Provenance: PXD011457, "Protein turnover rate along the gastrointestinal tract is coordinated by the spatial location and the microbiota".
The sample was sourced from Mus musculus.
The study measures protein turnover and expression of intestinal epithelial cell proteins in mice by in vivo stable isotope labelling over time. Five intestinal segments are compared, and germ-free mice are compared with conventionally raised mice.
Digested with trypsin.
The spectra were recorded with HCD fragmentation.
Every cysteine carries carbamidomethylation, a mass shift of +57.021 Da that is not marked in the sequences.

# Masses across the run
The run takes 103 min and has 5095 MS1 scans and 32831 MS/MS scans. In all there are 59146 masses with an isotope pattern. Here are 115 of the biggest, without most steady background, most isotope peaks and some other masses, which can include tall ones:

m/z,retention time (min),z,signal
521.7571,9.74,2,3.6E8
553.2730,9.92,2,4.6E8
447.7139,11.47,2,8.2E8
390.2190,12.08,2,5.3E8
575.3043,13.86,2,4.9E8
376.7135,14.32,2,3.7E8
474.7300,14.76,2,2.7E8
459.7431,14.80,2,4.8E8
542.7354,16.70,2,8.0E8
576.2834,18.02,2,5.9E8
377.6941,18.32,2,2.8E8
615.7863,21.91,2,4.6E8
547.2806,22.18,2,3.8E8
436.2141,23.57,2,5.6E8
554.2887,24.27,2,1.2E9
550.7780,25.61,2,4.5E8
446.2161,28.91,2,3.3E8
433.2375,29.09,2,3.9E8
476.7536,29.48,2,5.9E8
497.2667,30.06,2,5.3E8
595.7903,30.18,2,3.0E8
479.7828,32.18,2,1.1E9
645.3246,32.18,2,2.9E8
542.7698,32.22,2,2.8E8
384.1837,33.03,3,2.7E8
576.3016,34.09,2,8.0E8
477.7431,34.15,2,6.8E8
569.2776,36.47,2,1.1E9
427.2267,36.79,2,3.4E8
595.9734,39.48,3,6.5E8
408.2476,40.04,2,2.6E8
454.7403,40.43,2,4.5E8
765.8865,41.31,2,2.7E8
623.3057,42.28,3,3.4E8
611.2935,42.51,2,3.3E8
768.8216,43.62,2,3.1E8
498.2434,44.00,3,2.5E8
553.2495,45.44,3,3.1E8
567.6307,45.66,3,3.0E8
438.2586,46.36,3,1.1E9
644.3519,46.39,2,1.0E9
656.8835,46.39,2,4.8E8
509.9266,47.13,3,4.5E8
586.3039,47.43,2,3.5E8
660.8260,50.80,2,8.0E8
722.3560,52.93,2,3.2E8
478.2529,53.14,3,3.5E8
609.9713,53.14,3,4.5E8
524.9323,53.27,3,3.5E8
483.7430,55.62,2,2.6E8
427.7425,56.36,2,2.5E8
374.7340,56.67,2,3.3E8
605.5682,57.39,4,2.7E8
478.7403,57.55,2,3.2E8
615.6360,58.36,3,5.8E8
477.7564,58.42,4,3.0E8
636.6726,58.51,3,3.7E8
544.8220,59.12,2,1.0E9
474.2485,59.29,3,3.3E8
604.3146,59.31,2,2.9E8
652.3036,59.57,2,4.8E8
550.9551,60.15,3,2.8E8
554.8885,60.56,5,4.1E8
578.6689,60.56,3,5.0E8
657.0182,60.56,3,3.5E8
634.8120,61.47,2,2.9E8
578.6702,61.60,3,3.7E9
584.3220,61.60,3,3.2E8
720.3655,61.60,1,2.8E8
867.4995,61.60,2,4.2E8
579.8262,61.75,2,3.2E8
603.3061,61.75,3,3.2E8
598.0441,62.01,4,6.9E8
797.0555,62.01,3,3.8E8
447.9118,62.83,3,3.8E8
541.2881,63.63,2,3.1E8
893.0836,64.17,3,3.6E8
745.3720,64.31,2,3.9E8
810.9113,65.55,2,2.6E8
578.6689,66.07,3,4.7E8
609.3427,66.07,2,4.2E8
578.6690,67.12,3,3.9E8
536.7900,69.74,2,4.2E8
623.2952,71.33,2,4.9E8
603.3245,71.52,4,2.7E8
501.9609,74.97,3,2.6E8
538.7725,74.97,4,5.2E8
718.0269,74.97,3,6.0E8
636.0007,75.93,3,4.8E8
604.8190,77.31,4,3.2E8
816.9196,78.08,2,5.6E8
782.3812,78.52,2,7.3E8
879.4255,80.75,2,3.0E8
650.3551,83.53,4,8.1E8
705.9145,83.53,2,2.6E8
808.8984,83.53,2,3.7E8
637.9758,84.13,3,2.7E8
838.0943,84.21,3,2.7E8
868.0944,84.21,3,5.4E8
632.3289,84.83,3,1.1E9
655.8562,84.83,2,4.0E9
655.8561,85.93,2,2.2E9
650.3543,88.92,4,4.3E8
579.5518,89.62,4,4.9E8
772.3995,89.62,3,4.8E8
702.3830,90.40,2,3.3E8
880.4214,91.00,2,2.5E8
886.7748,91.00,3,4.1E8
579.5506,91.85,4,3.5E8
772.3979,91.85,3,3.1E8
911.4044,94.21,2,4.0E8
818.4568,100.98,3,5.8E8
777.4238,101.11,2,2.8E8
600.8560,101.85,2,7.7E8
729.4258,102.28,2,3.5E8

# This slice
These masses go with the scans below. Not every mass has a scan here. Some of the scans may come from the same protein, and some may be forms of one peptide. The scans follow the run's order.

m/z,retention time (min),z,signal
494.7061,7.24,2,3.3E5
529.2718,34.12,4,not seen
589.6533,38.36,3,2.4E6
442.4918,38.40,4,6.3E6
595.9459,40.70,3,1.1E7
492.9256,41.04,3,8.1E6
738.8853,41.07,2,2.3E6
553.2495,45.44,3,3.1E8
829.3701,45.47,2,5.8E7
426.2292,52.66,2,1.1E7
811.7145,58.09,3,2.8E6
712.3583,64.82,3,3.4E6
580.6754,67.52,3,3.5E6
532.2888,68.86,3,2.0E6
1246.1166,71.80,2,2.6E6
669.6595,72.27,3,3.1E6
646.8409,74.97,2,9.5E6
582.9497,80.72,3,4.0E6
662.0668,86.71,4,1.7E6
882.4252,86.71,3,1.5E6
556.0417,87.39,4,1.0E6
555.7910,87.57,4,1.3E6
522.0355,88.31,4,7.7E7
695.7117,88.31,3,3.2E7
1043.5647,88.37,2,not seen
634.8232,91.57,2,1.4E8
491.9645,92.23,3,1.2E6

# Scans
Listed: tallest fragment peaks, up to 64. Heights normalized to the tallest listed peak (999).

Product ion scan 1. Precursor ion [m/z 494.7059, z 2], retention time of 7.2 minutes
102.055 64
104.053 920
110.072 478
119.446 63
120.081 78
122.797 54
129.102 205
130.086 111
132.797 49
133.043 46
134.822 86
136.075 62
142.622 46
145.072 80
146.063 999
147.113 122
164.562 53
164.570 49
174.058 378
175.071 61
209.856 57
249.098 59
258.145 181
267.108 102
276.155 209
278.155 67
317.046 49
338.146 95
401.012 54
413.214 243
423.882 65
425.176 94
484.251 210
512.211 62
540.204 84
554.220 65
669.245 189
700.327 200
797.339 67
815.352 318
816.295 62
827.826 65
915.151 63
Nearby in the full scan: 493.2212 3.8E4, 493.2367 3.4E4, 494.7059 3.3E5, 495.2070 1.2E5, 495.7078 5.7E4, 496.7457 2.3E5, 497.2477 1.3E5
Peak labels: {"146.063": "a1", "104.053": "immonium M", "110.072": "immonium H", "174.058": "b1", "815.352": "y7", "413.214": "y3", "484.251": "y4", "276.155": "y2", "129.102": "y1-H2O", "700.327": "y6", "258.145": "y2-H2O", "147.113": "y1", "130.086": "y1-NH3", "267.108": "internal HE", "338.146": "internal EAH", "425.176": "internal SEAH", "797.339": "y7-H2O", "102.055": "immonium E", "249.098": "internal HE-H2O"}
Rank 1: (+42.01)-MDSEAHEK 0.99
Source protein: Mitochondrial nicotinamide adenine dinucleotide transporter SLC25A51 (Slc25a51, Q5HZI9)

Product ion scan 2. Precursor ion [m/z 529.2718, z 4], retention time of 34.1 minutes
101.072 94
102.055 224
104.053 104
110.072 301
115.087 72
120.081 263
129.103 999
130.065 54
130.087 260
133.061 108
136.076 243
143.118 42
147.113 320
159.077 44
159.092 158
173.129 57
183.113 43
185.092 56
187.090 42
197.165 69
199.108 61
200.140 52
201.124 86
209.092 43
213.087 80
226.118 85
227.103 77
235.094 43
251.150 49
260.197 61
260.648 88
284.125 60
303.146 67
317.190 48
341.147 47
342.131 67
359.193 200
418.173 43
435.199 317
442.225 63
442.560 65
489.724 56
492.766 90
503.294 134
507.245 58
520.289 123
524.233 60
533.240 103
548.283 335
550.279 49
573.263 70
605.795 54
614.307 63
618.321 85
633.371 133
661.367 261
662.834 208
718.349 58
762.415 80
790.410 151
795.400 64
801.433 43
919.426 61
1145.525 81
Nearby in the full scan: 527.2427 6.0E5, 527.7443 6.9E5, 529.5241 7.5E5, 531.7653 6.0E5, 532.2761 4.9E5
Peak labels: {"129.103": "y1-H2O", "548.283": "b4", "147.113": "y1", "435.199": "b3", "110.072": "immonium H", "661.367": "b5", "130.087": "y1-NH3", "136.076": "immonium Y", "102.055": "immonium E", "662.834": "y11++", "790.410": "b6", "633.371": "a5", "520.289": "a4", "101.072": "immonium Q", "492.766": "y8++", "762.415": "a6", "303.146": "b2-NH3", "442.560": "y11+++ isotope", "614.307": "y10++", "442.225": "y11+++", "919.426": "b15-NH3++", "260.197": "y2", "718.349": "y12-H2O++", "605.795": "y10-NH3++", "550.279": "y9++", "341.147": "internal PQD", "418.173": "b3-NH3"}
Rank 1: YRDILEPQDERHSQSLK 0.99
Source protein: Lipopolysaccharide-responsive and beige-like anchor protein (Lrba, Q9ESE1)

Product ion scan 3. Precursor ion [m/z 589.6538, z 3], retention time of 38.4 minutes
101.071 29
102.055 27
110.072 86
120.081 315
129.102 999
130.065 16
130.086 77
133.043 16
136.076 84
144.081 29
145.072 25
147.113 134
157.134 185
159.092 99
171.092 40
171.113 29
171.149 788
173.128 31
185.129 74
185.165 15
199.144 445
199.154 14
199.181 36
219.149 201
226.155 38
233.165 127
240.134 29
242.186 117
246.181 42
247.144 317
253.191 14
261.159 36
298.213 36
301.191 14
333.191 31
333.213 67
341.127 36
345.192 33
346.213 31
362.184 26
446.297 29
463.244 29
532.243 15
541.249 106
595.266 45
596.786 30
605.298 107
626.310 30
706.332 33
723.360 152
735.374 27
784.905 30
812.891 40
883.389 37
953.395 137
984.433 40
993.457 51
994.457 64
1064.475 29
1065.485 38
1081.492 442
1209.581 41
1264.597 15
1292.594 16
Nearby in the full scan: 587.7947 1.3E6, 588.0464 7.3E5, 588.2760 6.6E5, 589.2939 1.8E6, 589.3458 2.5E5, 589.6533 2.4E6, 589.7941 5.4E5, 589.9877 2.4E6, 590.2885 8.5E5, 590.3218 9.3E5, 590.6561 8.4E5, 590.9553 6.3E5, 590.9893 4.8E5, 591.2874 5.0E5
Peak labels: {"129.102": "y1-H2O", "171.149": "a2", "199.144": "b2", "1081.492": "y8", "247.144": "internal VF", "120.081": "immonium F", "219.149": "internal VF-CO", "723.360": "y5", "147.113": "y1", "233.165": "internal FI-CO", "242.186": "internal IK", "605.298": "y9++", "541.249": "y8++", "136.076": "immonium Y", "130.086": "y1-NH3", "1209.581": "y9", "984.433": "y7", "226.155": "internal KP", "883.389": "y6", "261.159": "internal FI", "298.213": "b3", "706.332": "y5-NH3", "346.213": "internal VVF", "784.905": "y12++", "596.786": "y9-NH3++", "626.310": "y4", "463.244": "y3", "735.374": "y11++", "362.184": "y5++", "133.043": "immonium C(cam)", "532.243": "y8-H2O++"}
Rank 1: VVVFIKPTCPYCRK 0.99
Source protein: Glutaredoxin-1 (Glrx, Q9QUH0)

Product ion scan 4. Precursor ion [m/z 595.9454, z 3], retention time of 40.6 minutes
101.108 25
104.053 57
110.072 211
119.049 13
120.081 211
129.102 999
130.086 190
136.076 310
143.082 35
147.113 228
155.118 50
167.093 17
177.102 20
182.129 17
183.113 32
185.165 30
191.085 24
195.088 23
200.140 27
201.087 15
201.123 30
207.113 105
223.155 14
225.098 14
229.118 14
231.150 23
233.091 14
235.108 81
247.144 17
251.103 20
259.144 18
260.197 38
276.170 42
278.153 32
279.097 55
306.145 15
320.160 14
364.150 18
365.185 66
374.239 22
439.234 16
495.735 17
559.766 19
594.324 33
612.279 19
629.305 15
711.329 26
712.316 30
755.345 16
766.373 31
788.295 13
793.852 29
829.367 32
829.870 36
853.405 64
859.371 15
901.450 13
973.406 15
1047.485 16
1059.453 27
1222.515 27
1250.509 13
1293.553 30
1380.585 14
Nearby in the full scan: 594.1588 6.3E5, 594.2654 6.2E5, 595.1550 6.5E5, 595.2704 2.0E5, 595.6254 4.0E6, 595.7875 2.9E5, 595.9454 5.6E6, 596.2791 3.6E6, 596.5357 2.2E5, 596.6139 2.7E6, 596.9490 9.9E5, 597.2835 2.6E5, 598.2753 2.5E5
Peak labels: {"129.102": "y1-H2O", "136.076": "immonium Y", "147.113": "y1", "120.081": "immonium F", "130.086": "y1-NH3", "365.185": "y3", "104.053": "immonium M", "829.870": "y13++ isotope", "829.367": "y13++", "278.153": "y2", "183.113": "b2-NH3", "712.316": "y11++", "793.852": "y12++", "200.140": "b2", "1059.453": "y8-NH3", "711.329": "b11++", "101.108": "a1", "612.279": "y9++", "364.150": "internal YAE", "182.129": "b2-H2O", "306.145": "internal AYA"}
Rank 1: KAYAEFYRNYDSMK 0.99
Source protein: Cytochrome c oxidase subunit 6C (Cox6c, Q9CPQ1)
Looks chimeric with: FKYDIAGHSGDGYNIK [z=3] - y2 260.197, b2 276.170, y3 374.239, b3 439.234, y5 594.324, y7 766.373, y8 853.405, y10 1047.485

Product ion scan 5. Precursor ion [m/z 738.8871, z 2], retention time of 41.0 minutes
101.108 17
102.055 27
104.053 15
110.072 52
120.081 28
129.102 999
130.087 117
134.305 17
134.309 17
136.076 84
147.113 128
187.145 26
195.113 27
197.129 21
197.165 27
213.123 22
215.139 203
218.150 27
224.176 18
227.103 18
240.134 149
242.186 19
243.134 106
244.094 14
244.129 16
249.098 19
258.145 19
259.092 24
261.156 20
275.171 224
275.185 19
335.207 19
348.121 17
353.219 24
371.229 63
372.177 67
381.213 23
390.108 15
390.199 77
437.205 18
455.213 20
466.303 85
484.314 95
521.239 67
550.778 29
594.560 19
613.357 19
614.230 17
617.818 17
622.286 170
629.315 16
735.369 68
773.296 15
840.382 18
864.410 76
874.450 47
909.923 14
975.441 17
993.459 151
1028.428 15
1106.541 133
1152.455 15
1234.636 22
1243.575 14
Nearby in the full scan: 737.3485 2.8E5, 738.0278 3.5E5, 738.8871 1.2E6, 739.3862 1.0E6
Peak labels: {"129.102": "y1-H2O", "275.171": "y3", "215.139": "a2", "622.286": "y6", "993.459": "y9", "1106.541": "y10", "147.113": "y1", "130.087": "y1-NH3", "243.134": "b2", "484.314": "b4", "466.303": "b4-H2O", "390.199": "y4", "864.410": "y8", "735.369": "y7", "521.239": "y5", "372.177": "internal LEE", "371.229": "b3", "218.150": "y2", "102.055": "immonium E", "353.219": "b3-H2O", "259.092": "internal EE", "1234.636": "y11", "258.145": "y3-NH3", "613.357": "b5", "242.186": "internal KL", "975.441": "y9-H2O", "101.108": "immonium K", "348.121": "internal TMD", "617.818": "y11++", "104.053": "immonium M", "244.094": "internal DGA"}
Rank 1: LEKLEEITMDGAK 0.99
Source protein: Nucleolar protein 56 (Nop56, Q9D6Z1)

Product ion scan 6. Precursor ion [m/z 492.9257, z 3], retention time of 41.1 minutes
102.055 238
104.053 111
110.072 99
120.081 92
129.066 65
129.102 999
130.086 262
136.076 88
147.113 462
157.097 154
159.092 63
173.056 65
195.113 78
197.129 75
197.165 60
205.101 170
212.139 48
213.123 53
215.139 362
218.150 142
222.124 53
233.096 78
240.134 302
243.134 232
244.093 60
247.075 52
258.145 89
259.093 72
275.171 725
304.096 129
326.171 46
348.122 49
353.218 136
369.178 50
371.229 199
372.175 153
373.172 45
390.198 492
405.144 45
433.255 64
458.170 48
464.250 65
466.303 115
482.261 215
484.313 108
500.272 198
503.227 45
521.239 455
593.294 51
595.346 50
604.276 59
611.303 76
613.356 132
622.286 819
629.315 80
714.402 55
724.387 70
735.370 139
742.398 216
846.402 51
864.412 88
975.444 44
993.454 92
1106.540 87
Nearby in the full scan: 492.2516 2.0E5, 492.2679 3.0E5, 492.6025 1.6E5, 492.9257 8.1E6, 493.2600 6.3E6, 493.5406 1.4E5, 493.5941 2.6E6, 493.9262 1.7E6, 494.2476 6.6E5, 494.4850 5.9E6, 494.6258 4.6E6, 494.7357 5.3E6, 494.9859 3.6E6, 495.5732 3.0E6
Same neutral mass as scan 5, in a different charge state and at about the same time. Shared peaks include scan 5's y3, y4, y5, y6, y7, y8, y9 and y10.
Peak labels: {"129.102": "y1-H2O", "622.286": "y6", "275.171": "y3", "390.198": "y4", "147.113": "y1", "521.239": "y5", "215.139": "a2", "130.086": "y1-NH3", "102.055": "immonium E", "243.134": "b2", "742.398": "b6", "371.229": "b3", "500.272": "internal EKLE", "205.101": "internal TM-CO", "372.175": "internal LEE", "218.150": "y2", "735.370": "y7", "353.218": "b3-H2O", "613.356": "b5", "304.096": "internal MDG", "466.303": "b4-H2O", "104.053": "immonium M", "484.313": "b4", "993.454": "y9", "258.145": "y3-NH3", "864.412": "y8", "1106.540": "y10", "233.096": "internal TM", "259.093": "internal EE", "724.387": "b6-H2O", "173.056": "internal DG", "129.066": "internal GA", "244.093": "internal DGA", "604.276": "y6-H2O", "714.402": "a6", "247.075": "internal MD", "593.294": "b10-NH3++", "846.402": "y8-H2O", "595.346": "b5-H2O", "348.122": "internal TMD", "373.172": "y4-NH3", "405.144": "internal TMDG", "503.227": "y5-H2O", "975.444": "y9-H2O"}
Rank 1: LEKLEEITMDGAK 0.99
Source protein: Nucleolar protein 56 (Nop56, Q9D6Z1)

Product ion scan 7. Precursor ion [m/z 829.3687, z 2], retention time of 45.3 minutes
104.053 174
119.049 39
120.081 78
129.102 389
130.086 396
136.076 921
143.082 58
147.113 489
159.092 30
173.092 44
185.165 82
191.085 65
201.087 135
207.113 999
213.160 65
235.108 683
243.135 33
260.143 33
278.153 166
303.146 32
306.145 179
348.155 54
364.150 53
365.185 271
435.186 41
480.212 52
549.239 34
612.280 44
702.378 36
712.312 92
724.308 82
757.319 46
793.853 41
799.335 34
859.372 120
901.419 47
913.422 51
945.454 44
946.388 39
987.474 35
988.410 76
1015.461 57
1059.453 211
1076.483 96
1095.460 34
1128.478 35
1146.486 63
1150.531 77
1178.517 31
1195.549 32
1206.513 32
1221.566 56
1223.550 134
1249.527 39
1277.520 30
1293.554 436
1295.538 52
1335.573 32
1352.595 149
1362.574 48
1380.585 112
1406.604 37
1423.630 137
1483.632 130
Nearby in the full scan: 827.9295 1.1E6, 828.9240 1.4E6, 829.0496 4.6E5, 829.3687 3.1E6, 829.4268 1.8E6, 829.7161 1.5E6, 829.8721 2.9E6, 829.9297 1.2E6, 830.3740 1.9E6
Compared with scan 4, the neutral mass is about 128.09 Da lighter. The peaks in common include that scan's y1, y2, y3, y9++, y11++ and y12++.
Peak labels: {"207.113": "a2", "136.076": "immonium Y", "235.108": "b2", "147.113": "y1", "1293.554": "b10", "130.086": "y1-NH3", "129.102": "y1-H2O", "365.185": "y3", "1059.453": "y8-NH3", "306.145": "b3", "104.053": "immonium M", "278.153": "y2", "1352.595": "y10", "1423.630": "y11", "201.087": "internal AE", "1223.550": "y9", "1380.585": "b11", "1076.483": "y8", "712.312": "y11++", "120.081": "immonium F", "1150.531": "a9", "1015.461": "b8", "348.155": "y3-NH3", "364.150": "internal YAE", "480.212": "y4", "913.422": "y7", "1362.574": "b11-H2O", "901.419": "b7", "757.319": "y6", "612.280": "y9++", "173.092": "internal AE-CO", "435.186": "b4", "793.853": "y12++", "1406.604": "y11-NH3", "987.474": "a8", "549.239": "internal RNYD", "260.143": "y2-H2O", "1335.573": "y10-NH3", "1178.517": "b9"}
Rank 1: AYAEFYRNYDSMK 0.99
Source protein: Cytochrome c oxidase subunit 6C (Cox6c, Q9CPQ1)

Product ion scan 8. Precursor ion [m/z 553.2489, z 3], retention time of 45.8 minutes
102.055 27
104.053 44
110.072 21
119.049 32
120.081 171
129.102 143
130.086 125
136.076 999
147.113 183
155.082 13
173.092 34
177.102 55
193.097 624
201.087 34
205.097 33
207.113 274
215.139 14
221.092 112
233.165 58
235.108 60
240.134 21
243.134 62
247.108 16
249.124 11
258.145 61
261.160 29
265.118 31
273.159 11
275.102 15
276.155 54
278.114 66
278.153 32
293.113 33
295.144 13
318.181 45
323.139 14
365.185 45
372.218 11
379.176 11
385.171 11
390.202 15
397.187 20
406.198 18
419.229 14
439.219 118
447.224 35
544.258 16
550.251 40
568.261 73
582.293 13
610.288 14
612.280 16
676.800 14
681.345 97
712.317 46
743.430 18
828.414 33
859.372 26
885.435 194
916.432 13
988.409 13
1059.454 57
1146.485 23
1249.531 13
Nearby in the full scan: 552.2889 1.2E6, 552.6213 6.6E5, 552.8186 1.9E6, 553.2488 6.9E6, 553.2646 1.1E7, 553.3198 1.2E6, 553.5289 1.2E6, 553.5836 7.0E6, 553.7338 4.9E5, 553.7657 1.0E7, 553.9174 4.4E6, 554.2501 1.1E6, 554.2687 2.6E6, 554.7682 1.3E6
Same neutral mass as scan 7, at another charge. Shared peaks include that scan's b2, y1, y2, y3, y9++ and y11++.
Peak labels: {"136.076": "immonium Y", "207.113": "a2", "147.113": "y1", "120.081": "immonium F", "129.102": "y1-H2O", "130.086": "y1-NH3", "235.108": "b2", "1059.454": "y8-NH3", "712.317": "y11++", "365.185": "y3", "104.053": "immonium M", "173.092": "internal AE-CO", "201.087": "internal AE", "278.153": "y2", "102.055": "immonium E", "612.280": "y9++", "676.800": "y10++"}
Rank 1: AYAEFYRNYDSMK 0.99
Source protein: Cytochrome c oxidase subunit 6C (Cox6c, Q9CPQ1)
Looks chimeric with: GYGFIEYEK [z=2] - b2 221.092, y2 276.155, b3 278.114, y3 439.219, y4 568.261, y5 681.345, y6 828.414, y7 885.435

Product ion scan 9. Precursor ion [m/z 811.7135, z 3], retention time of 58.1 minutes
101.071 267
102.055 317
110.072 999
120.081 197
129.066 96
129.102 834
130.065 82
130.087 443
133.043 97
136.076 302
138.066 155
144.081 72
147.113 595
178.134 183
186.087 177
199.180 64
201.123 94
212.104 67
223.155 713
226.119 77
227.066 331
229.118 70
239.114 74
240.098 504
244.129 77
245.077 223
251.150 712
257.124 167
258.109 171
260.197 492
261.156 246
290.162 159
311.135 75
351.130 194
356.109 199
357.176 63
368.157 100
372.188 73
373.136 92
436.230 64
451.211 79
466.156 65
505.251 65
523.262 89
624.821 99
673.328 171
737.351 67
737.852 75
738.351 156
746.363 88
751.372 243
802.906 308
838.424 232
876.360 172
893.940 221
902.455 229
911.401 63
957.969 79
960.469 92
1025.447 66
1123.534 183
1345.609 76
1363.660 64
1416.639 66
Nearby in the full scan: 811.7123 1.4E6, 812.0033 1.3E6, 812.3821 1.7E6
Peak labels: {"129.102": "y1-H2O", "147.113": "y1", "260.197": "y2", "130.087": "y1-NH3", "227.066": "b2-H2O", "102.055": "a1", "802.906": "y14++", "101.071": "immonium Q", "838.424": "y15++", "902.455": "y16++", "245.077": "b2", "893.940": "y16-NH3++", "356.109": "b3-H2O", "673.328": "y12-H2O++", "624.821": "y11++", "133.043": "immonium C(cam)", "373.136": "internal DEQ", "746.363": "y13++", "957.969": "y17-NH3++", "737.852": "y13-NH3++", "1363.660": "y12", "357.176": "internal LQD"}
Rank 1: EDEQQQALQDIASRCTANDLK 0.90
Source protein: DNA ligase 3 (Lig3, P97386)
Looks chimeric with: HLGQSLDCNANVYMRPWENK [z=3] - b2 251.150, y2 261.156, b4 436.230, b5 523.262, b7 751.372, b8 911.401, y7 960.469, b9 1025.447, y8 1123.534

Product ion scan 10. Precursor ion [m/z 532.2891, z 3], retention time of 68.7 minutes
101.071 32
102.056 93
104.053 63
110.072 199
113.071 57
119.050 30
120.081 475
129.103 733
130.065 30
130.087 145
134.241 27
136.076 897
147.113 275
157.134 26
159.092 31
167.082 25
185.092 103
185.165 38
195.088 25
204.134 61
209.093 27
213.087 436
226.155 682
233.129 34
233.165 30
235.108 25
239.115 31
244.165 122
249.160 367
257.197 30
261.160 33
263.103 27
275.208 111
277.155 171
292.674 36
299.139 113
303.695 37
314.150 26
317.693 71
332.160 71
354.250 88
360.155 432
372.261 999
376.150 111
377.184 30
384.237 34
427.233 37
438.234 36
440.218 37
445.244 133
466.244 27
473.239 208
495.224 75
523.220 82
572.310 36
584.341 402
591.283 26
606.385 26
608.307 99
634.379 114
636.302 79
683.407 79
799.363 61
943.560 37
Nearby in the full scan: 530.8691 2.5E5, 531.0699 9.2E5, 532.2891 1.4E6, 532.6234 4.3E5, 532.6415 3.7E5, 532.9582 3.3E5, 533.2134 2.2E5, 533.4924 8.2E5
Peak labels: {"372.261": "y3", "136.076": "immonium Y", "129.103": "y1-H2O", "226.155": "internal PK", "120.081": "immonium F", "213.087": "internal PD", "360.155": "internal PDF", "584.341": "y5", "249.160": "a2", "147.113": "y1", "473.239": "internal PDFI", "277.155": "b2", "130.087": "y1-NH3", "275.208": "y2", "376.150": "internal YPD", "185.092": "internal PD-CO", "354.250": "y3-H2O", "523.220": "internal YPDF", "683.407": "y6", "799.363": "b6", "943.560": "y8", "440.218": "b3", "438.234": "internal PDPK", "292.674": "y5++", "572.310": "internal PDFIV", "261.160": "internal FI", "233.165": "internal FI-CO", "257.197": "y2-H2O", "263.103": "internal DF", "235.108": "internal DF-CO"}
Rank 1: IYYPDFIVPDPKK 0.99
Source protein: DNA ligase 3 (Lig3, P97386)

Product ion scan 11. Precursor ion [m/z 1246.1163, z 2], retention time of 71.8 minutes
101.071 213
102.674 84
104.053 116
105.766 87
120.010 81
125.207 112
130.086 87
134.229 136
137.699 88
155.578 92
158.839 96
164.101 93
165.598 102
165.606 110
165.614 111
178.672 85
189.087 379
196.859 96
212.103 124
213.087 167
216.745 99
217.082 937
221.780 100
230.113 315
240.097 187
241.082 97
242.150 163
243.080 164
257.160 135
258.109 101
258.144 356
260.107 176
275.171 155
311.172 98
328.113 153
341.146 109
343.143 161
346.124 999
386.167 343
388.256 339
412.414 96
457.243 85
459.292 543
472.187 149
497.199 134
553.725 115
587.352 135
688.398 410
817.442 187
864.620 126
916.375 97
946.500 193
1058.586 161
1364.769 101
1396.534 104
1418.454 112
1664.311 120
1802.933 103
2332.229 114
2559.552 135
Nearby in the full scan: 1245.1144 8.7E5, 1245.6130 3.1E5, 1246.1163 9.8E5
Peak labels: no ion series assigned
Rank 1: unidentified

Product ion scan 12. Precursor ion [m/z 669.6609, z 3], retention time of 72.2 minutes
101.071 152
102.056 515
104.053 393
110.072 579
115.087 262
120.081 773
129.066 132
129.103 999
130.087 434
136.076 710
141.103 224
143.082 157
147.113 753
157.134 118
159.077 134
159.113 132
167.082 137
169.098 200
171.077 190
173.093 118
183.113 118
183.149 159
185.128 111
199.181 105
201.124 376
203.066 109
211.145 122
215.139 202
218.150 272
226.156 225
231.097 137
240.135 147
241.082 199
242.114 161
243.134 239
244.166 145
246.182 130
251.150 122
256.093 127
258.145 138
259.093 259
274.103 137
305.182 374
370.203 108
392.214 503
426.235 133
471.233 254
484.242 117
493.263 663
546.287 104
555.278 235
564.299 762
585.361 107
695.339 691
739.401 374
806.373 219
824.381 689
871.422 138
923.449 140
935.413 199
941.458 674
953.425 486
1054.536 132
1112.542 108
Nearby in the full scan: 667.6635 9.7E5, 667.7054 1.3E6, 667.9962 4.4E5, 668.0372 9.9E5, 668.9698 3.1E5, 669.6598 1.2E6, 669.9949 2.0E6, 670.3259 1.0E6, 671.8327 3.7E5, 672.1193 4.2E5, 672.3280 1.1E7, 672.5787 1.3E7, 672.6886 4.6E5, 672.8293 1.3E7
Peak labels: {"129.103": "y1-H2O", "564.299": "y6", "147.113": "y1", "695.339": "y7", "824.381": "y8", "941.458": "b9", "493.263": "y5", "102.056": "immonium E", "392.214": "y4", "953.425": "y9", "130.087": "y1-NH3", "104.053": "immonium M", "201.124": "y2-NH3", "739.401": "b7", "305.182": "y3", "218.150": "y2", "259.093": "internal EE", "471.233": "b9++", "243.134": "internal EL", "555.278": "b5", "226.156": "internal PK", "141.103": "a2", "806.373": "y8-H2O", "215.139": "internal EL-CO", "169.098": "b2", "241.082": "internal EE-H2O", "935.413": "y9-H2O", "240.135": "internal KE-H2O", "923.449": "b9-H2O", "258.145": "internal KE", "231.097": "internal EE-CO", "274.103": "internal ASD", "159.077": "internal AS", "426.235": "b4", "1054.536": "b10", "256.093": "internal ASD-H2O", "173.093": "internal AT", "157.134": "internal LA-CO", "484.242": "internal PKEE", "185.128": "internal LA", "203.066": "internal SD", "370.203": "b7++", "546.287": "y6-H2O"}
Rank 1: APKEELASDLEEMATSSAK 0.99
Source protein: Nucleolar protein 56 (Nop56, Q9D6Z1)

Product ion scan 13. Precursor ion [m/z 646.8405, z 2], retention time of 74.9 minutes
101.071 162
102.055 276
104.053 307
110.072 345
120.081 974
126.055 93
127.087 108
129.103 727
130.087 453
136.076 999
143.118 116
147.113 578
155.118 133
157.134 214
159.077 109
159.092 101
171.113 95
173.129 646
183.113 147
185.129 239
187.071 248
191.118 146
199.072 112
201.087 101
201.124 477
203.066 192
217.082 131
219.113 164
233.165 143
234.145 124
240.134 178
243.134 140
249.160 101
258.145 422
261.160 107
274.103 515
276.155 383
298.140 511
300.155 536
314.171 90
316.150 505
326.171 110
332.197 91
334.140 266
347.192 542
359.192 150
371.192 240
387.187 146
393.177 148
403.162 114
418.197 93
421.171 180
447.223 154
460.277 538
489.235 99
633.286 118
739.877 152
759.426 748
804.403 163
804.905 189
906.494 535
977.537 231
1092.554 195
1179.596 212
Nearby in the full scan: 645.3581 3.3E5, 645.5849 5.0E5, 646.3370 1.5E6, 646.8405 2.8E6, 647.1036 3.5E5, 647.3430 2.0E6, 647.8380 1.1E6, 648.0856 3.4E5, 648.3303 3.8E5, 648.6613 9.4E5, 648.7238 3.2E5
Peak labels: {"120.081": "immonium F", "759.426": "y7", "129.103": "y1-H2O", "173.129": "a2", "147.113": "y1", "347.192": "y3", "460.277": "y4", "300.155": "internal LGE", "906.494": "y8", "274.103": "internal SDA", "298.140": "b3-H2O", "316.150": "b3", "201.124": "b2", "130.087": "y1-NH3", "258.145": "y2-H2O", "276.155": "y2", "102.055": "immonium E", "334.140": "internal DAF", "187.071": "internal DA", "371.192": "internal GELA", "185.129": "internal LA", "977.537": "y9", "157.134": "internal LA-CO", "1179.596": "y11", "1092.554": "y10", "203.066": "internal SD", "421.171": "internal SDAF", "219.113": "internal AF", "447.223": "internal DAFL", "359.192": "a4", "183.113": "b2-H2O", "387.187": "b4", "191.118": "internal AF-CO", "233.165": "internal FL-CO", "243.134": "internal EL", "143.118": "internal LG-CO", "159.077": "internal DA-CO", "261.160": "internal FL", "201.087": "internal AE", "171.113": "internal LG", "332.197": "internal AFL", "314.171": "internal ELA"}
Rank 1: LSDAFLGELAEK 0.99
Source protein: ATPase family, AAA domain containing 2B (Atad2b, E9Q166)

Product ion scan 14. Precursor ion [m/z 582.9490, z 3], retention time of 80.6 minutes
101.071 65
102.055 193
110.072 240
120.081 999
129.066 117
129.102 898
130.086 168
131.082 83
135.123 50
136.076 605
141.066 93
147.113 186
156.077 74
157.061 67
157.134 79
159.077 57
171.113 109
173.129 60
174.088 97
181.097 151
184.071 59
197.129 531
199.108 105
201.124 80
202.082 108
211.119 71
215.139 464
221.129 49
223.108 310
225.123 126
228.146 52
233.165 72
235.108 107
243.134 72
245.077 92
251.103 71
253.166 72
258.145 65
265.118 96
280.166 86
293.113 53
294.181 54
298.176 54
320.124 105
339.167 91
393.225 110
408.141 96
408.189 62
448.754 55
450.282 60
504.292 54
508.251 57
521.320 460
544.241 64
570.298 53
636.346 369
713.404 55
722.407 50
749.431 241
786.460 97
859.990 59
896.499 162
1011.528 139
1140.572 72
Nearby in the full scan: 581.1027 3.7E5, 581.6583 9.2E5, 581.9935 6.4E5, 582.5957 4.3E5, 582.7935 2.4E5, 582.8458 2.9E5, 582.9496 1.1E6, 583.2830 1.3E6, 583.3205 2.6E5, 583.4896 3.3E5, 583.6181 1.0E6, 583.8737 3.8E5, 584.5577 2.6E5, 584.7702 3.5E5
Peak labels: {"120.081": "immonium F", "129.102": "y1-H2O", "136.076": "immonium Y", "215.139": "a2", "521.320": "y4", "636.346": "y5", "223.108": "internal SY-CO", "749.431": "y6", "102.055": "a1", "147.113": "y1", "130.086": "y1-NH3", "896.499": "y7", "1011.528": "y8", "225.123": "b2-H2O", "202.082": "internal NS", "174.088": "internal NS-CO", "265.118": "internal YE-CO", "408.141": "internal YED", "245.077": "internal ED", "339.167": "b3-H2O", "1140.572": "y9", "243.134": "b2", "251.103": "internal SY", "450.282": "y3", "184.071": "internal NS-H2O", "448.754": "y7++", "294.181": "y2", "504.292": "y4-NH3", "293.113": "internal YE", "228.146": "internal AR"}
Rank 1: ELNSYEDFLDARFK 0.99
Source protein: Leucyl-cystinyl aminopeptidase (Lnpep, Q8C129)

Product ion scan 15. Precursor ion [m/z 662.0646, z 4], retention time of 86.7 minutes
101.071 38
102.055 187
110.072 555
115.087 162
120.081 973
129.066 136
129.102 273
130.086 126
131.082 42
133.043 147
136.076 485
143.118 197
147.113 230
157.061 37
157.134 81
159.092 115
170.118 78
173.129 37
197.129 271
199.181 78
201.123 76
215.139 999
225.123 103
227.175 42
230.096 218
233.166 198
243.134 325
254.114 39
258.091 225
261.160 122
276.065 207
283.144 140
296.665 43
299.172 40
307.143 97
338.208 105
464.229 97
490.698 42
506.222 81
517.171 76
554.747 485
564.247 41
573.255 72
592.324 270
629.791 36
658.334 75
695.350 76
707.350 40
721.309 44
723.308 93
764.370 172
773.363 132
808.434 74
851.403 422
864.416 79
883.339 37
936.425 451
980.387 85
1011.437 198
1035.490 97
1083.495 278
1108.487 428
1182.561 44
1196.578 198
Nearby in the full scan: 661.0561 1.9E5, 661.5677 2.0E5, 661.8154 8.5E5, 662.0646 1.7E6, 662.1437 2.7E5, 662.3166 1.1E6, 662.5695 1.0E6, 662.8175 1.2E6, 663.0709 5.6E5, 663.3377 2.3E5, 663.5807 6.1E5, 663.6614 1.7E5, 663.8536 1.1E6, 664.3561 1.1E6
Peak labels: {"215.139": "a2", "120.081": "immonium F", "136.076": "immonium Y", "554.747": "y10++", "1108.487": "y10", "851.403": "y8", "243.134": "b2", "129.102": "y1-H2O", "197.129": "internal VP", "592.324": "y5", "147.113": "y1", "258.091": "internal PC", "230.096": "internal PC-CO", "276.065": "internal CD", "1011.437": "y9", "233.166": "internal LF-CO", "102.055": "a1", "764.370": "y7", "133.043": "immonium C(cam)", "130.086": "y1-NH3", "261.160": "internal LF", "338.208": "b3-H2O", "225.123": "b2-H2O", "506.222": "y9++", "199.181": "internal IL-CO", "517.171": "internal PCSGD", "296.665": "y5++", "227.175": "internal IL", "707.350": "y6"}
Rank 1: EILFYDRILCDVPCSGDGTMRK 0.90
Source protein: RNA cytosine C(5)-methyltransferase NSUN2 (Nsun2, Q1HFZ0)

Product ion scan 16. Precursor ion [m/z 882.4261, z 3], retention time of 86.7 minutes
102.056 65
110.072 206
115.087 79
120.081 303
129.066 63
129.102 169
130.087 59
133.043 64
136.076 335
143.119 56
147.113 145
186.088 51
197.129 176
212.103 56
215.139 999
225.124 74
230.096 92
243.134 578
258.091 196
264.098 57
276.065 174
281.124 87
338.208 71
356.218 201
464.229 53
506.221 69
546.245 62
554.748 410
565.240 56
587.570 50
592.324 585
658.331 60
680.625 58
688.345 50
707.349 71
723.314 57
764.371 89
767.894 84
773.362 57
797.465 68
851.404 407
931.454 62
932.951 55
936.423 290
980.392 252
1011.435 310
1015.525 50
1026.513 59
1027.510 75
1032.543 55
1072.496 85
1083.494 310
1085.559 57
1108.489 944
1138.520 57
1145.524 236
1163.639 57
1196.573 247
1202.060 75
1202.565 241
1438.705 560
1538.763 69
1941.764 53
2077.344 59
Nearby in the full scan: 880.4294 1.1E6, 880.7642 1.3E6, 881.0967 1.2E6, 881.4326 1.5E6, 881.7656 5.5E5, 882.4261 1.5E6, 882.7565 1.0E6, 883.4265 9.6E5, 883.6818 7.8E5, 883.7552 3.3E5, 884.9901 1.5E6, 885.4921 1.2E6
The same neutral mass as scan 15, in a different charge state and at about the same time. Recurring here: that scan's y5, y6, y7, y8, y9, y9++, y10 and y10++.
Peak labels: {"215.139": "a2", "1108.489": "y10", "592.324": "y5", "243.134": "b2", "1438.705": "b11", "554.748": "y10++", "851.404": "y8", "136.076": "immonium Y", "1011.435": "y9", "120.081": "immonium F", "1145.524": "y19++", "356.218": "b3", "258.091": "internal PC", "197.129": "internal VP", "276.065": "internal CD", "129.102": "y1-H2O", "147.113": "y1", "230.096": "internal PC-CO", "764.371": "y7", "1202.060": "y20++", "225.124": "b2-H2O", "707.349": "y6", "338.208": "b3-H2O", "506.221": "y9++", "102.056": "a1", "133.043": "immonium C(cam)", "130.087": "y1-NH3", "1163.639": "b9", "932.951": "y16++", "1032.543": "b8-H2O"}
Rank 1: EILFYDRILCDVPCSGDGTMRK 0.99
Source protein: RNA cytosine C(5)-methyltransferase NSUN2 (Nsun2, Q1HFZ0)

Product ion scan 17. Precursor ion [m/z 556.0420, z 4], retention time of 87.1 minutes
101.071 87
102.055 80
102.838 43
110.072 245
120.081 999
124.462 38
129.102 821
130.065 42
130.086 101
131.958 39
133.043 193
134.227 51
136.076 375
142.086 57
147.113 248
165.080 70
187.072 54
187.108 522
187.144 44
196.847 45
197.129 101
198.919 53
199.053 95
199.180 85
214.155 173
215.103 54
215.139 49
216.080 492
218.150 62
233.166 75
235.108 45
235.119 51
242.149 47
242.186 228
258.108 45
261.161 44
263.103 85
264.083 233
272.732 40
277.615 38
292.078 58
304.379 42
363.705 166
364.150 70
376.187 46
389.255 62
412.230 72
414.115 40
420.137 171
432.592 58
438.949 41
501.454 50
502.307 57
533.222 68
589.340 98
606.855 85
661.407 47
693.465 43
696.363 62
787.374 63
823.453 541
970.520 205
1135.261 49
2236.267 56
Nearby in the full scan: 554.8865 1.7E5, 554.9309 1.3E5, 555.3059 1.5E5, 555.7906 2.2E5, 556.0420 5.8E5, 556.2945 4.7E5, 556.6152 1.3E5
Peak labels: {"120.081": "immonium F", "129.102": "y1-H2O", "823.453": "y7", "147.113": "y1", "110.072": "immonium H", "264.083": "a2", "242.186": "internal LK", "970.520": "y8", "133.043": "a1", "214.155": "internal QL-CO", "420.137": "b3", "363.705": "y6++", "130.086": "y1-NH3", "197.129": "internal LT-H2O", "589.340": "y5", "101.071": "immonium Q", "263.103": "internal DF", "233.166": "internal FI-CO", "412.230": "y7++", "364.150": "internal TDF", "533.222": "b4", "389.255": "internal LKF", "292.078": "b2", "502.307": "y4", "235.119": "internal PH", "215.139": "internal LT", "242.149": "internal QL", "376.187": "internal DFI", "235.108": "internal DF-CO", "261.161": "internal FI", "187.144": "internal LT-CO"}
Rank 1: CMQLTDFILKFPHSARQK with an M+1 precursor 0.99
Source protein: Large ribosomal subunit protein eL14 (Rpl14, Q9CR57)

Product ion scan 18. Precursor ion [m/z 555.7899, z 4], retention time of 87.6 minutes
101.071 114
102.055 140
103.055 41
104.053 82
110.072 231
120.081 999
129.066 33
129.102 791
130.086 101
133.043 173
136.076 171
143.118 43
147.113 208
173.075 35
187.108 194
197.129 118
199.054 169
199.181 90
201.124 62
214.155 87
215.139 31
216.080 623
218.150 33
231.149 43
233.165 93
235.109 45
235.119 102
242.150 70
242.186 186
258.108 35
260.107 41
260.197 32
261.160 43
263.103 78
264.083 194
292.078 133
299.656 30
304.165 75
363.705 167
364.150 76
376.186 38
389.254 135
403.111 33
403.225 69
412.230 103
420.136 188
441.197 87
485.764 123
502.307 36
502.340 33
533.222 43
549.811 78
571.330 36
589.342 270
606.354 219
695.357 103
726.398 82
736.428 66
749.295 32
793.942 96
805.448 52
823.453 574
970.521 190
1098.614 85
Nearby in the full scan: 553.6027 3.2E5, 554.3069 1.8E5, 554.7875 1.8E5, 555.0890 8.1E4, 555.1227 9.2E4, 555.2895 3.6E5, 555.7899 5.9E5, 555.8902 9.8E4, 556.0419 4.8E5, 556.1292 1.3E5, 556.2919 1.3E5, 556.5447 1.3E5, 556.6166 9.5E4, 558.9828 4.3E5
Peak labels: {"120.081": "immonium F", "129.102": "y1-H2O", "823.453": "y7", "589.342": "y5", "110.072": "immonium H", "606.354": "y10++", "147.113": "y1", "264.083": "a2", "970.521": "y8", "420.136": "b3", "242.186": "internal LK", "133.043": "a1", "363.705": "y6++", "389.254": "internal LKF", "292.078": "b2", "485.764": "y8++", "197.129": "internal LT-H2O", "101.071": "immonium Q", "412.230": "y7++", "235.119": "internal PH", "130.086": "y1-NH3", "793.942": "y13++", "233.165": "internal FI-CO", "214.155": "internal QL-CO", "1098.614": "y9", "726.398": "y6", "104.053": "immonium M", "263.103": "internal DF", "549.811": "y9++", "364.150": "internal TDF", "242.150": "internal QL", "403.225": "y7-H2O++", "736.428": "y12++", "805.448": "y7-H2O", "235.109": "internal DF-CO", "261.160": "internal FI", "533.222": "b4", "260.107": "internal MQ", "376.186": "internal DFI", "571.330": "y5-H2O", "502.307": "y4", "403.111": "b3-NH3", "502.340": "internal FILK", "749.295": "b6", "215.139": "internal LT"}
Rank 1: CMQLTDFILKFPHSARQK 0.99
Source protein: Large ribosomal subunit protein eL14 (Rpl14, Q9CR57)

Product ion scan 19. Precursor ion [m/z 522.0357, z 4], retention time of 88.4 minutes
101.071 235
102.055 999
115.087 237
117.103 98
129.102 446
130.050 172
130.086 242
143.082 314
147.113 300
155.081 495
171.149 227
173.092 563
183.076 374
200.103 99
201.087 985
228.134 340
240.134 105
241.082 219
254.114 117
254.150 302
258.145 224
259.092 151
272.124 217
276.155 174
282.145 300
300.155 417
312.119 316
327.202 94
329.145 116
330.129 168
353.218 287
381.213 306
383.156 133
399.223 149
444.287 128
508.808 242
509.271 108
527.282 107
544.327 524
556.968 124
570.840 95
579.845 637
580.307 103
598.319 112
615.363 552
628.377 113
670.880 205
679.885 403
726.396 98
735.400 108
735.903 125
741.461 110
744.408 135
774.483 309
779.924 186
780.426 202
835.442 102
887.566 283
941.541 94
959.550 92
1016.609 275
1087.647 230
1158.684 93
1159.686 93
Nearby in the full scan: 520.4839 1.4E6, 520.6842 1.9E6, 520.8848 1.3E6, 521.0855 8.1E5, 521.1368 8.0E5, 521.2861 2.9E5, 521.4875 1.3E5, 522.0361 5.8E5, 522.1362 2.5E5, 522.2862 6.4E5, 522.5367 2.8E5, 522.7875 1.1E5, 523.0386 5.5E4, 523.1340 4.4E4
Peak labels: {"102.055": "a1", "201.087": "b2", "579.845": "y10++", "173.092": "a2", "615.363": "y11++", "544.327": "y9++", "129.102": "y1-H2O", "300.155": "b3", "679.885": "y12++", "183.076": "b2-H2O", "228.134": "internal VQ", "312.119": "internal AEE-H2O", "143.082": "internal AA", "774.483": "y6", "381.213": "b4-H2O", "282.145": "b3-H2O", "147.113": "y1", "887.566": "y7", "1016.609": "y8", "130.086": "y1-NH3", "508.808": "y8++", "115.087": "internal AA-CO", "101.071": "immonium Q", "1087.647": "y9", "258.145": "y2-H2O", "241.082": "internal EE-H2O", "272.124": "internal EAA", "670.880": "y12-H2O++", "780.426": "y14++ isotope", "779.924": "y14++", "276.155": "y2", "330.129": "internal AEE", "259.092": "internal EE", "399.223": "b4", "744.408": "y13++", "444.287": "y7++", "735.903": "y13-H2O++ isotope", "254.114": "internal EAA-H2O", "329.145": "internal QAE", "598.319": "b6", "509.271": "b5-H2O", "735.400": "y13-H2O++", "527.282": "b5", "580.307": "b6-H2O", "835.442": "y15-NH3++", "200.103": "internal QA", "570.840": "y10-H2O++", "327.202": "internal VVQ", "1159.686": "y10 isotope", "1158.684": "y10"}
Rank 1: EAVVQAEEAAAEITRKLEK 0.99
Source protein: Nucleolar protein 56 (Nop56, Q9D6Z1)

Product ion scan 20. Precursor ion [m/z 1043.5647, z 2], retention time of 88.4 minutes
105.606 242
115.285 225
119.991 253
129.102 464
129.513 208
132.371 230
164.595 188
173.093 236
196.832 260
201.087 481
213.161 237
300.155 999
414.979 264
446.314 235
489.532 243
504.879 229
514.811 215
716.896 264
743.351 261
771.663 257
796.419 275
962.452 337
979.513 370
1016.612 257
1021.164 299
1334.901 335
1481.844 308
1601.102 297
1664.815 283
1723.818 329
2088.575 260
Peak labels: {"300.155": "b3", "201.087": "b2", "129.102": "y1-H2O", "1016.612": "y8", "173.093": "a2"}
Rank 1: EAVVQAEEAAAEITRKLEK with an M+1 precursor 0.60; or none of these 0.40
Source protein: Nucleolar protein 56 (Nop56, Q9D6Z1), if the peptide is right

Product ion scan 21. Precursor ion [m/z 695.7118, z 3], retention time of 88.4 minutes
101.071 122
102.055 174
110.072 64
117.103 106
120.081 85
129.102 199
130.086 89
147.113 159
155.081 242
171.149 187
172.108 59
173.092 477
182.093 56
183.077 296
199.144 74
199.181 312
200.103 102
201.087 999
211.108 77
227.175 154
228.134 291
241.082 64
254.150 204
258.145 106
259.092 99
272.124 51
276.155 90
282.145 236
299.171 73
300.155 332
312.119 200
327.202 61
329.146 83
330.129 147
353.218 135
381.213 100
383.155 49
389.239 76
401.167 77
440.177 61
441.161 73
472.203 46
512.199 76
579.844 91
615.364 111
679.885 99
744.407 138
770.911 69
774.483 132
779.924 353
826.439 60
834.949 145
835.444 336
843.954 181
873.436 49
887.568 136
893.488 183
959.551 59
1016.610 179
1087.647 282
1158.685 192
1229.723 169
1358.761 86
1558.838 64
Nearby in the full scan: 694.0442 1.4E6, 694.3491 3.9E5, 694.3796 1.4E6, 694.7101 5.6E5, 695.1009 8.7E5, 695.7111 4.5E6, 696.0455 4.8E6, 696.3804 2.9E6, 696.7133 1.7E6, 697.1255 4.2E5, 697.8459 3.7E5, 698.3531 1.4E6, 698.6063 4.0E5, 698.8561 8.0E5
The same neutral mass as scan 19, in a different charge state and at about the same time. Recurring here: scan 19's y8, y9, y10, y10++, y11++, y12++, y13++ and y14++.
Peak labels: {"201.087": "b2", "173.092": "a2", "779.924": "y14++", "835.444": "y15-NH3++", "300.155": "b3", "183.077": "b2-H2O", "228.134": "internal VQ", "1087.647": "y9", "282.145": "b3-H2O", "312.119": "internal AEE-H2O", "129.102": "y1-H2O", "1158.685": "y10", "171.149": "internal VV-CO", "893.488": "y16++", "843.954": "y15++", "1016.610": "y8", "102.055": "a1", "1229.723": "y11", "147.113": "y1", "330.129": "internal AEE", "834.949": "y15-H2O++", "744.407": "y13++", "887.568": "y7", "774.483": "y6", "101.071": "immonium Q", "615.364": "y11++", "258.145": "y2-H2O", "200.103": "internal QA", "381.213": "b4-H2O", "679.885": "y12++", "259.092": "internal EE", "579.844": "y10++", "276.155": "y2", "130.086": "y1-NH3", "1358.761": "y12", "329.146": "internal QAE", "401.167": "internal AEEA", "389.239": "y3", "199.144": "internal VV", "299.171": "internal VQA", "1558.838": "y14", "241.082": "internal EE-H2O", "327.202": "internal VVQ", "172.108": "internal QA-CO", "272.124": "internal EAA"}
Rank 1: EAVVQAEEAAAEITRKLEK 0.99
Source protein: Nucleolar protein 56 (Nop56, Q9D6Z1)

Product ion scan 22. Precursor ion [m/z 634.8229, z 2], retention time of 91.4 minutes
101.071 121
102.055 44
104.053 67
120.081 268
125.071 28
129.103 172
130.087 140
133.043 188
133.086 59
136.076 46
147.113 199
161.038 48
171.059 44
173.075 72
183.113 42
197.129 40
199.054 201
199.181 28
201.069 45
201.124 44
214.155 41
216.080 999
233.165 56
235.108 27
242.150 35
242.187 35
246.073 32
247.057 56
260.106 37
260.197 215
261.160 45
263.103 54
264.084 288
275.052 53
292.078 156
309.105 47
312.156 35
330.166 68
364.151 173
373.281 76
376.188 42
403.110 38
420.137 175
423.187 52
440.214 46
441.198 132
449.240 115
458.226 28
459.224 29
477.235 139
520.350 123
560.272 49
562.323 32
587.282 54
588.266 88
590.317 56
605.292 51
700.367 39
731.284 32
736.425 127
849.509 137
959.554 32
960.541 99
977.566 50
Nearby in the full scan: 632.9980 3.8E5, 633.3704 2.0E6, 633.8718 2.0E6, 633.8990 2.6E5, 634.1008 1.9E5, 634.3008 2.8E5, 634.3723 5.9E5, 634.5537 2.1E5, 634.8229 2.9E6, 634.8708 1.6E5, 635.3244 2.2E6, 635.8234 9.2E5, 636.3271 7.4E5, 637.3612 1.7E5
Against scan 18, this peptide measures about 951.50 Da lighter. Recurring here: that scan's b2, b3 and y1.
Peak labels: {"264.084": "a2", "120.081": "immonium F", "260.197": "y2", "147.113": "y1", "133.043": "a1", "420.137": "b3", "364.151": "internal TDF", "129.103": "y1-H2O", "292.078": "b2", "130.087": "y1-NH3", "477.235": "internal LTDF", "849.509": "y7", "736.425": "y6", "520.350": "y4", "101.071": "immonium Q", "960.541": "y8-NH3", "373.281": "y3", "330.166": "internal LTD", "104.053": "immonium M", "977.566": "y8", "376.188": "internal DFI", "403.110": "b3-NH3", "242.187": "y2-H2O", "312.156": "internal LTD-H2O", "959.554": "y8-H2O", "731.284": "b6-H2O", "458.226": "internal QLTD"}
Rank 1: CMQLTDFILK 0.99
Source protein: Large ribosomal subunit protein eL14 (Rpl14, Q9CR57)

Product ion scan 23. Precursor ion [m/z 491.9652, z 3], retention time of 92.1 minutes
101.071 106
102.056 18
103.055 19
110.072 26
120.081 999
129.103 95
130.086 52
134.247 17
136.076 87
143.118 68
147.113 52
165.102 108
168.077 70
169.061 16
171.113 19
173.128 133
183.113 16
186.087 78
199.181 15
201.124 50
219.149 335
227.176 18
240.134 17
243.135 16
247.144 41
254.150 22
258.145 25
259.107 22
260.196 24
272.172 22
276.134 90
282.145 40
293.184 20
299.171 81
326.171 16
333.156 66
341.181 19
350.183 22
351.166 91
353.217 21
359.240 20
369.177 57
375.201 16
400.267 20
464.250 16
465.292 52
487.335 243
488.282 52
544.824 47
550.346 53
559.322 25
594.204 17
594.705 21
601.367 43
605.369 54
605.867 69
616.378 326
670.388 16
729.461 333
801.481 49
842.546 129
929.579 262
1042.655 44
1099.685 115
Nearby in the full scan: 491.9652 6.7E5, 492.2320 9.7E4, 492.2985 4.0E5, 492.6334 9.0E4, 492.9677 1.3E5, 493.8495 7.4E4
Peak labels: {"120.081": "immonium F", "219.149": "a2", "729.461": "y6", "616.378": "y5", "929.579": "y8", "487.335": "y4", "173.128": "internal LS-CO", "842.546": "y7", "1099.685": "y10", "101.071": "immonium Q", "129.103": "y1-H2O", "276.134": "internal FQ", "299.171": "internal QGL", "186.087": "internal QG", "605.867": "y11-NH3++", "143.118": "internal GL-CO", "333.156": "internal FQG", "605.369": "y11-H2O++", "550.346": "y10++", "147.113": "y1", "130.086": "y1-NH3", "465.292": "y8++", "201.124": "internal LS", "1042.655": "y9", "247.144": "b2", "258.145": "internal GLS", "260.196": "y2", "171.113": "internal GL", "227.176": "internal LL", "102.056": "immonium E", "240.134": "internal GLS-H2O", "243.135": "internal LE", "183.113": "internal LS-H2O", "375.201": "b3", "199.181": "internal LL-CO"}
Rank 1: VFQGLSLLEARLK 0.99
Source protein: GrpE protein homolog 2, mitochondrial (Grpel2, O88396)

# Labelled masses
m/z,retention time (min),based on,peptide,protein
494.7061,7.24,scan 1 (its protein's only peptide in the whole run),(+42.01)-MDSEAHEK,Slc25a51 (rests on one peptide)
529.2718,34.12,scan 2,YRDILEPQDERHSQSLK,Lrba
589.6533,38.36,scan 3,VVVFIKPTCPYCRK,Glrx
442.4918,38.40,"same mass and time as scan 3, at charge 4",VVVFIKPTCPYCRK,Glrx
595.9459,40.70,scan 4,KAYAEFYRNYDSMK,Cox6c
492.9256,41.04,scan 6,LEKLEEITMDGAK,Nop56
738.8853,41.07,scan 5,LEKLEEITMDGAK,Nop56
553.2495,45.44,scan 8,AYAEFYRNYDSMK,Cox6c
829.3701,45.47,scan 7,AYAEFYRNYDSMK,Cox6c
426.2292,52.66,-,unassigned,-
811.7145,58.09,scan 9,EDEQQQALQDIASRCTANDLK,Lig3
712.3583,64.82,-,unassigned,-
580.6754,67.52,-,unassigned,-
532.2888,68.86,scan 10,IYYPDFIVPDPKK,Lig3
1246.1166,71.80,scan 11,unassigned,-
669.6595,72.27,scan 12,APKEELASDLEEMATSSAK,Nop56
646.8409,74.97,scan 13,LSDAFLGELAEK,Atad2b
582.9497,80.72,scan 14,ELNSYEDFLDARFK,Lnpep
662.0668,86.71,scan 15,EILFYDRILCDVPCSGDGTMRK,Nsun2
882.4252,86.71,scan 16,EILFYDRILCDVPCSGDGTMRK,Nsun2
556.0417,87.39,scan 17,CMQLTDFILKFPHSARQK with an M+1 precursor,Rpl14
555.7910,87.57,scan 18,CMQLTDFILKFPHSARQK,Rpl14
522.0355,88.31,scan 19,EAVVQAEEAAAEITRKLEK,Nop56
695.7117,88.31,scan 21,EAVVQAEEAAAEITRKLEK,Nop56
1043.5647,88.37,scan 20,EAVVQAEEAAAEITRKLEK with an M+1 precursor (uncertain),"Nop56, if the peptide is right"
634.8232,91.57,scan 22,CMQLTDFILK,Rpl14
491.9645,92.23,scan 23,VFQGLSLLEARLK,Grpel2

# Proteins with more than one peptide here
- Scans 4, 7 and 8: 2 peptides of Cytochrome c oxidase subunit 6C (Cox6c, Q9CPQ1). These scans cover residues 48-61 of its 76 residues.
- Scans 5, 6, 12, 19 and 21: 3 peptides of Nucleolar protein 56 (Nop56, Q9D6Z1). These scans cover residues 228-240, 423-441 and 506-524 of its 580 residues. Scan 20 may belong here too.
- Scans 9 and 10: 2 peptides of DNA ligase 3 (Lig3, P97386). These scans cover residues 395-415 and 771-783 of its 1015 residues.
- Scans 17, 18 and 22: 2 peptides of Large ribosomal subunit protein eL14 (Rpl14, Q9CR57). These scans cover residues 54-71 of its 217 residues.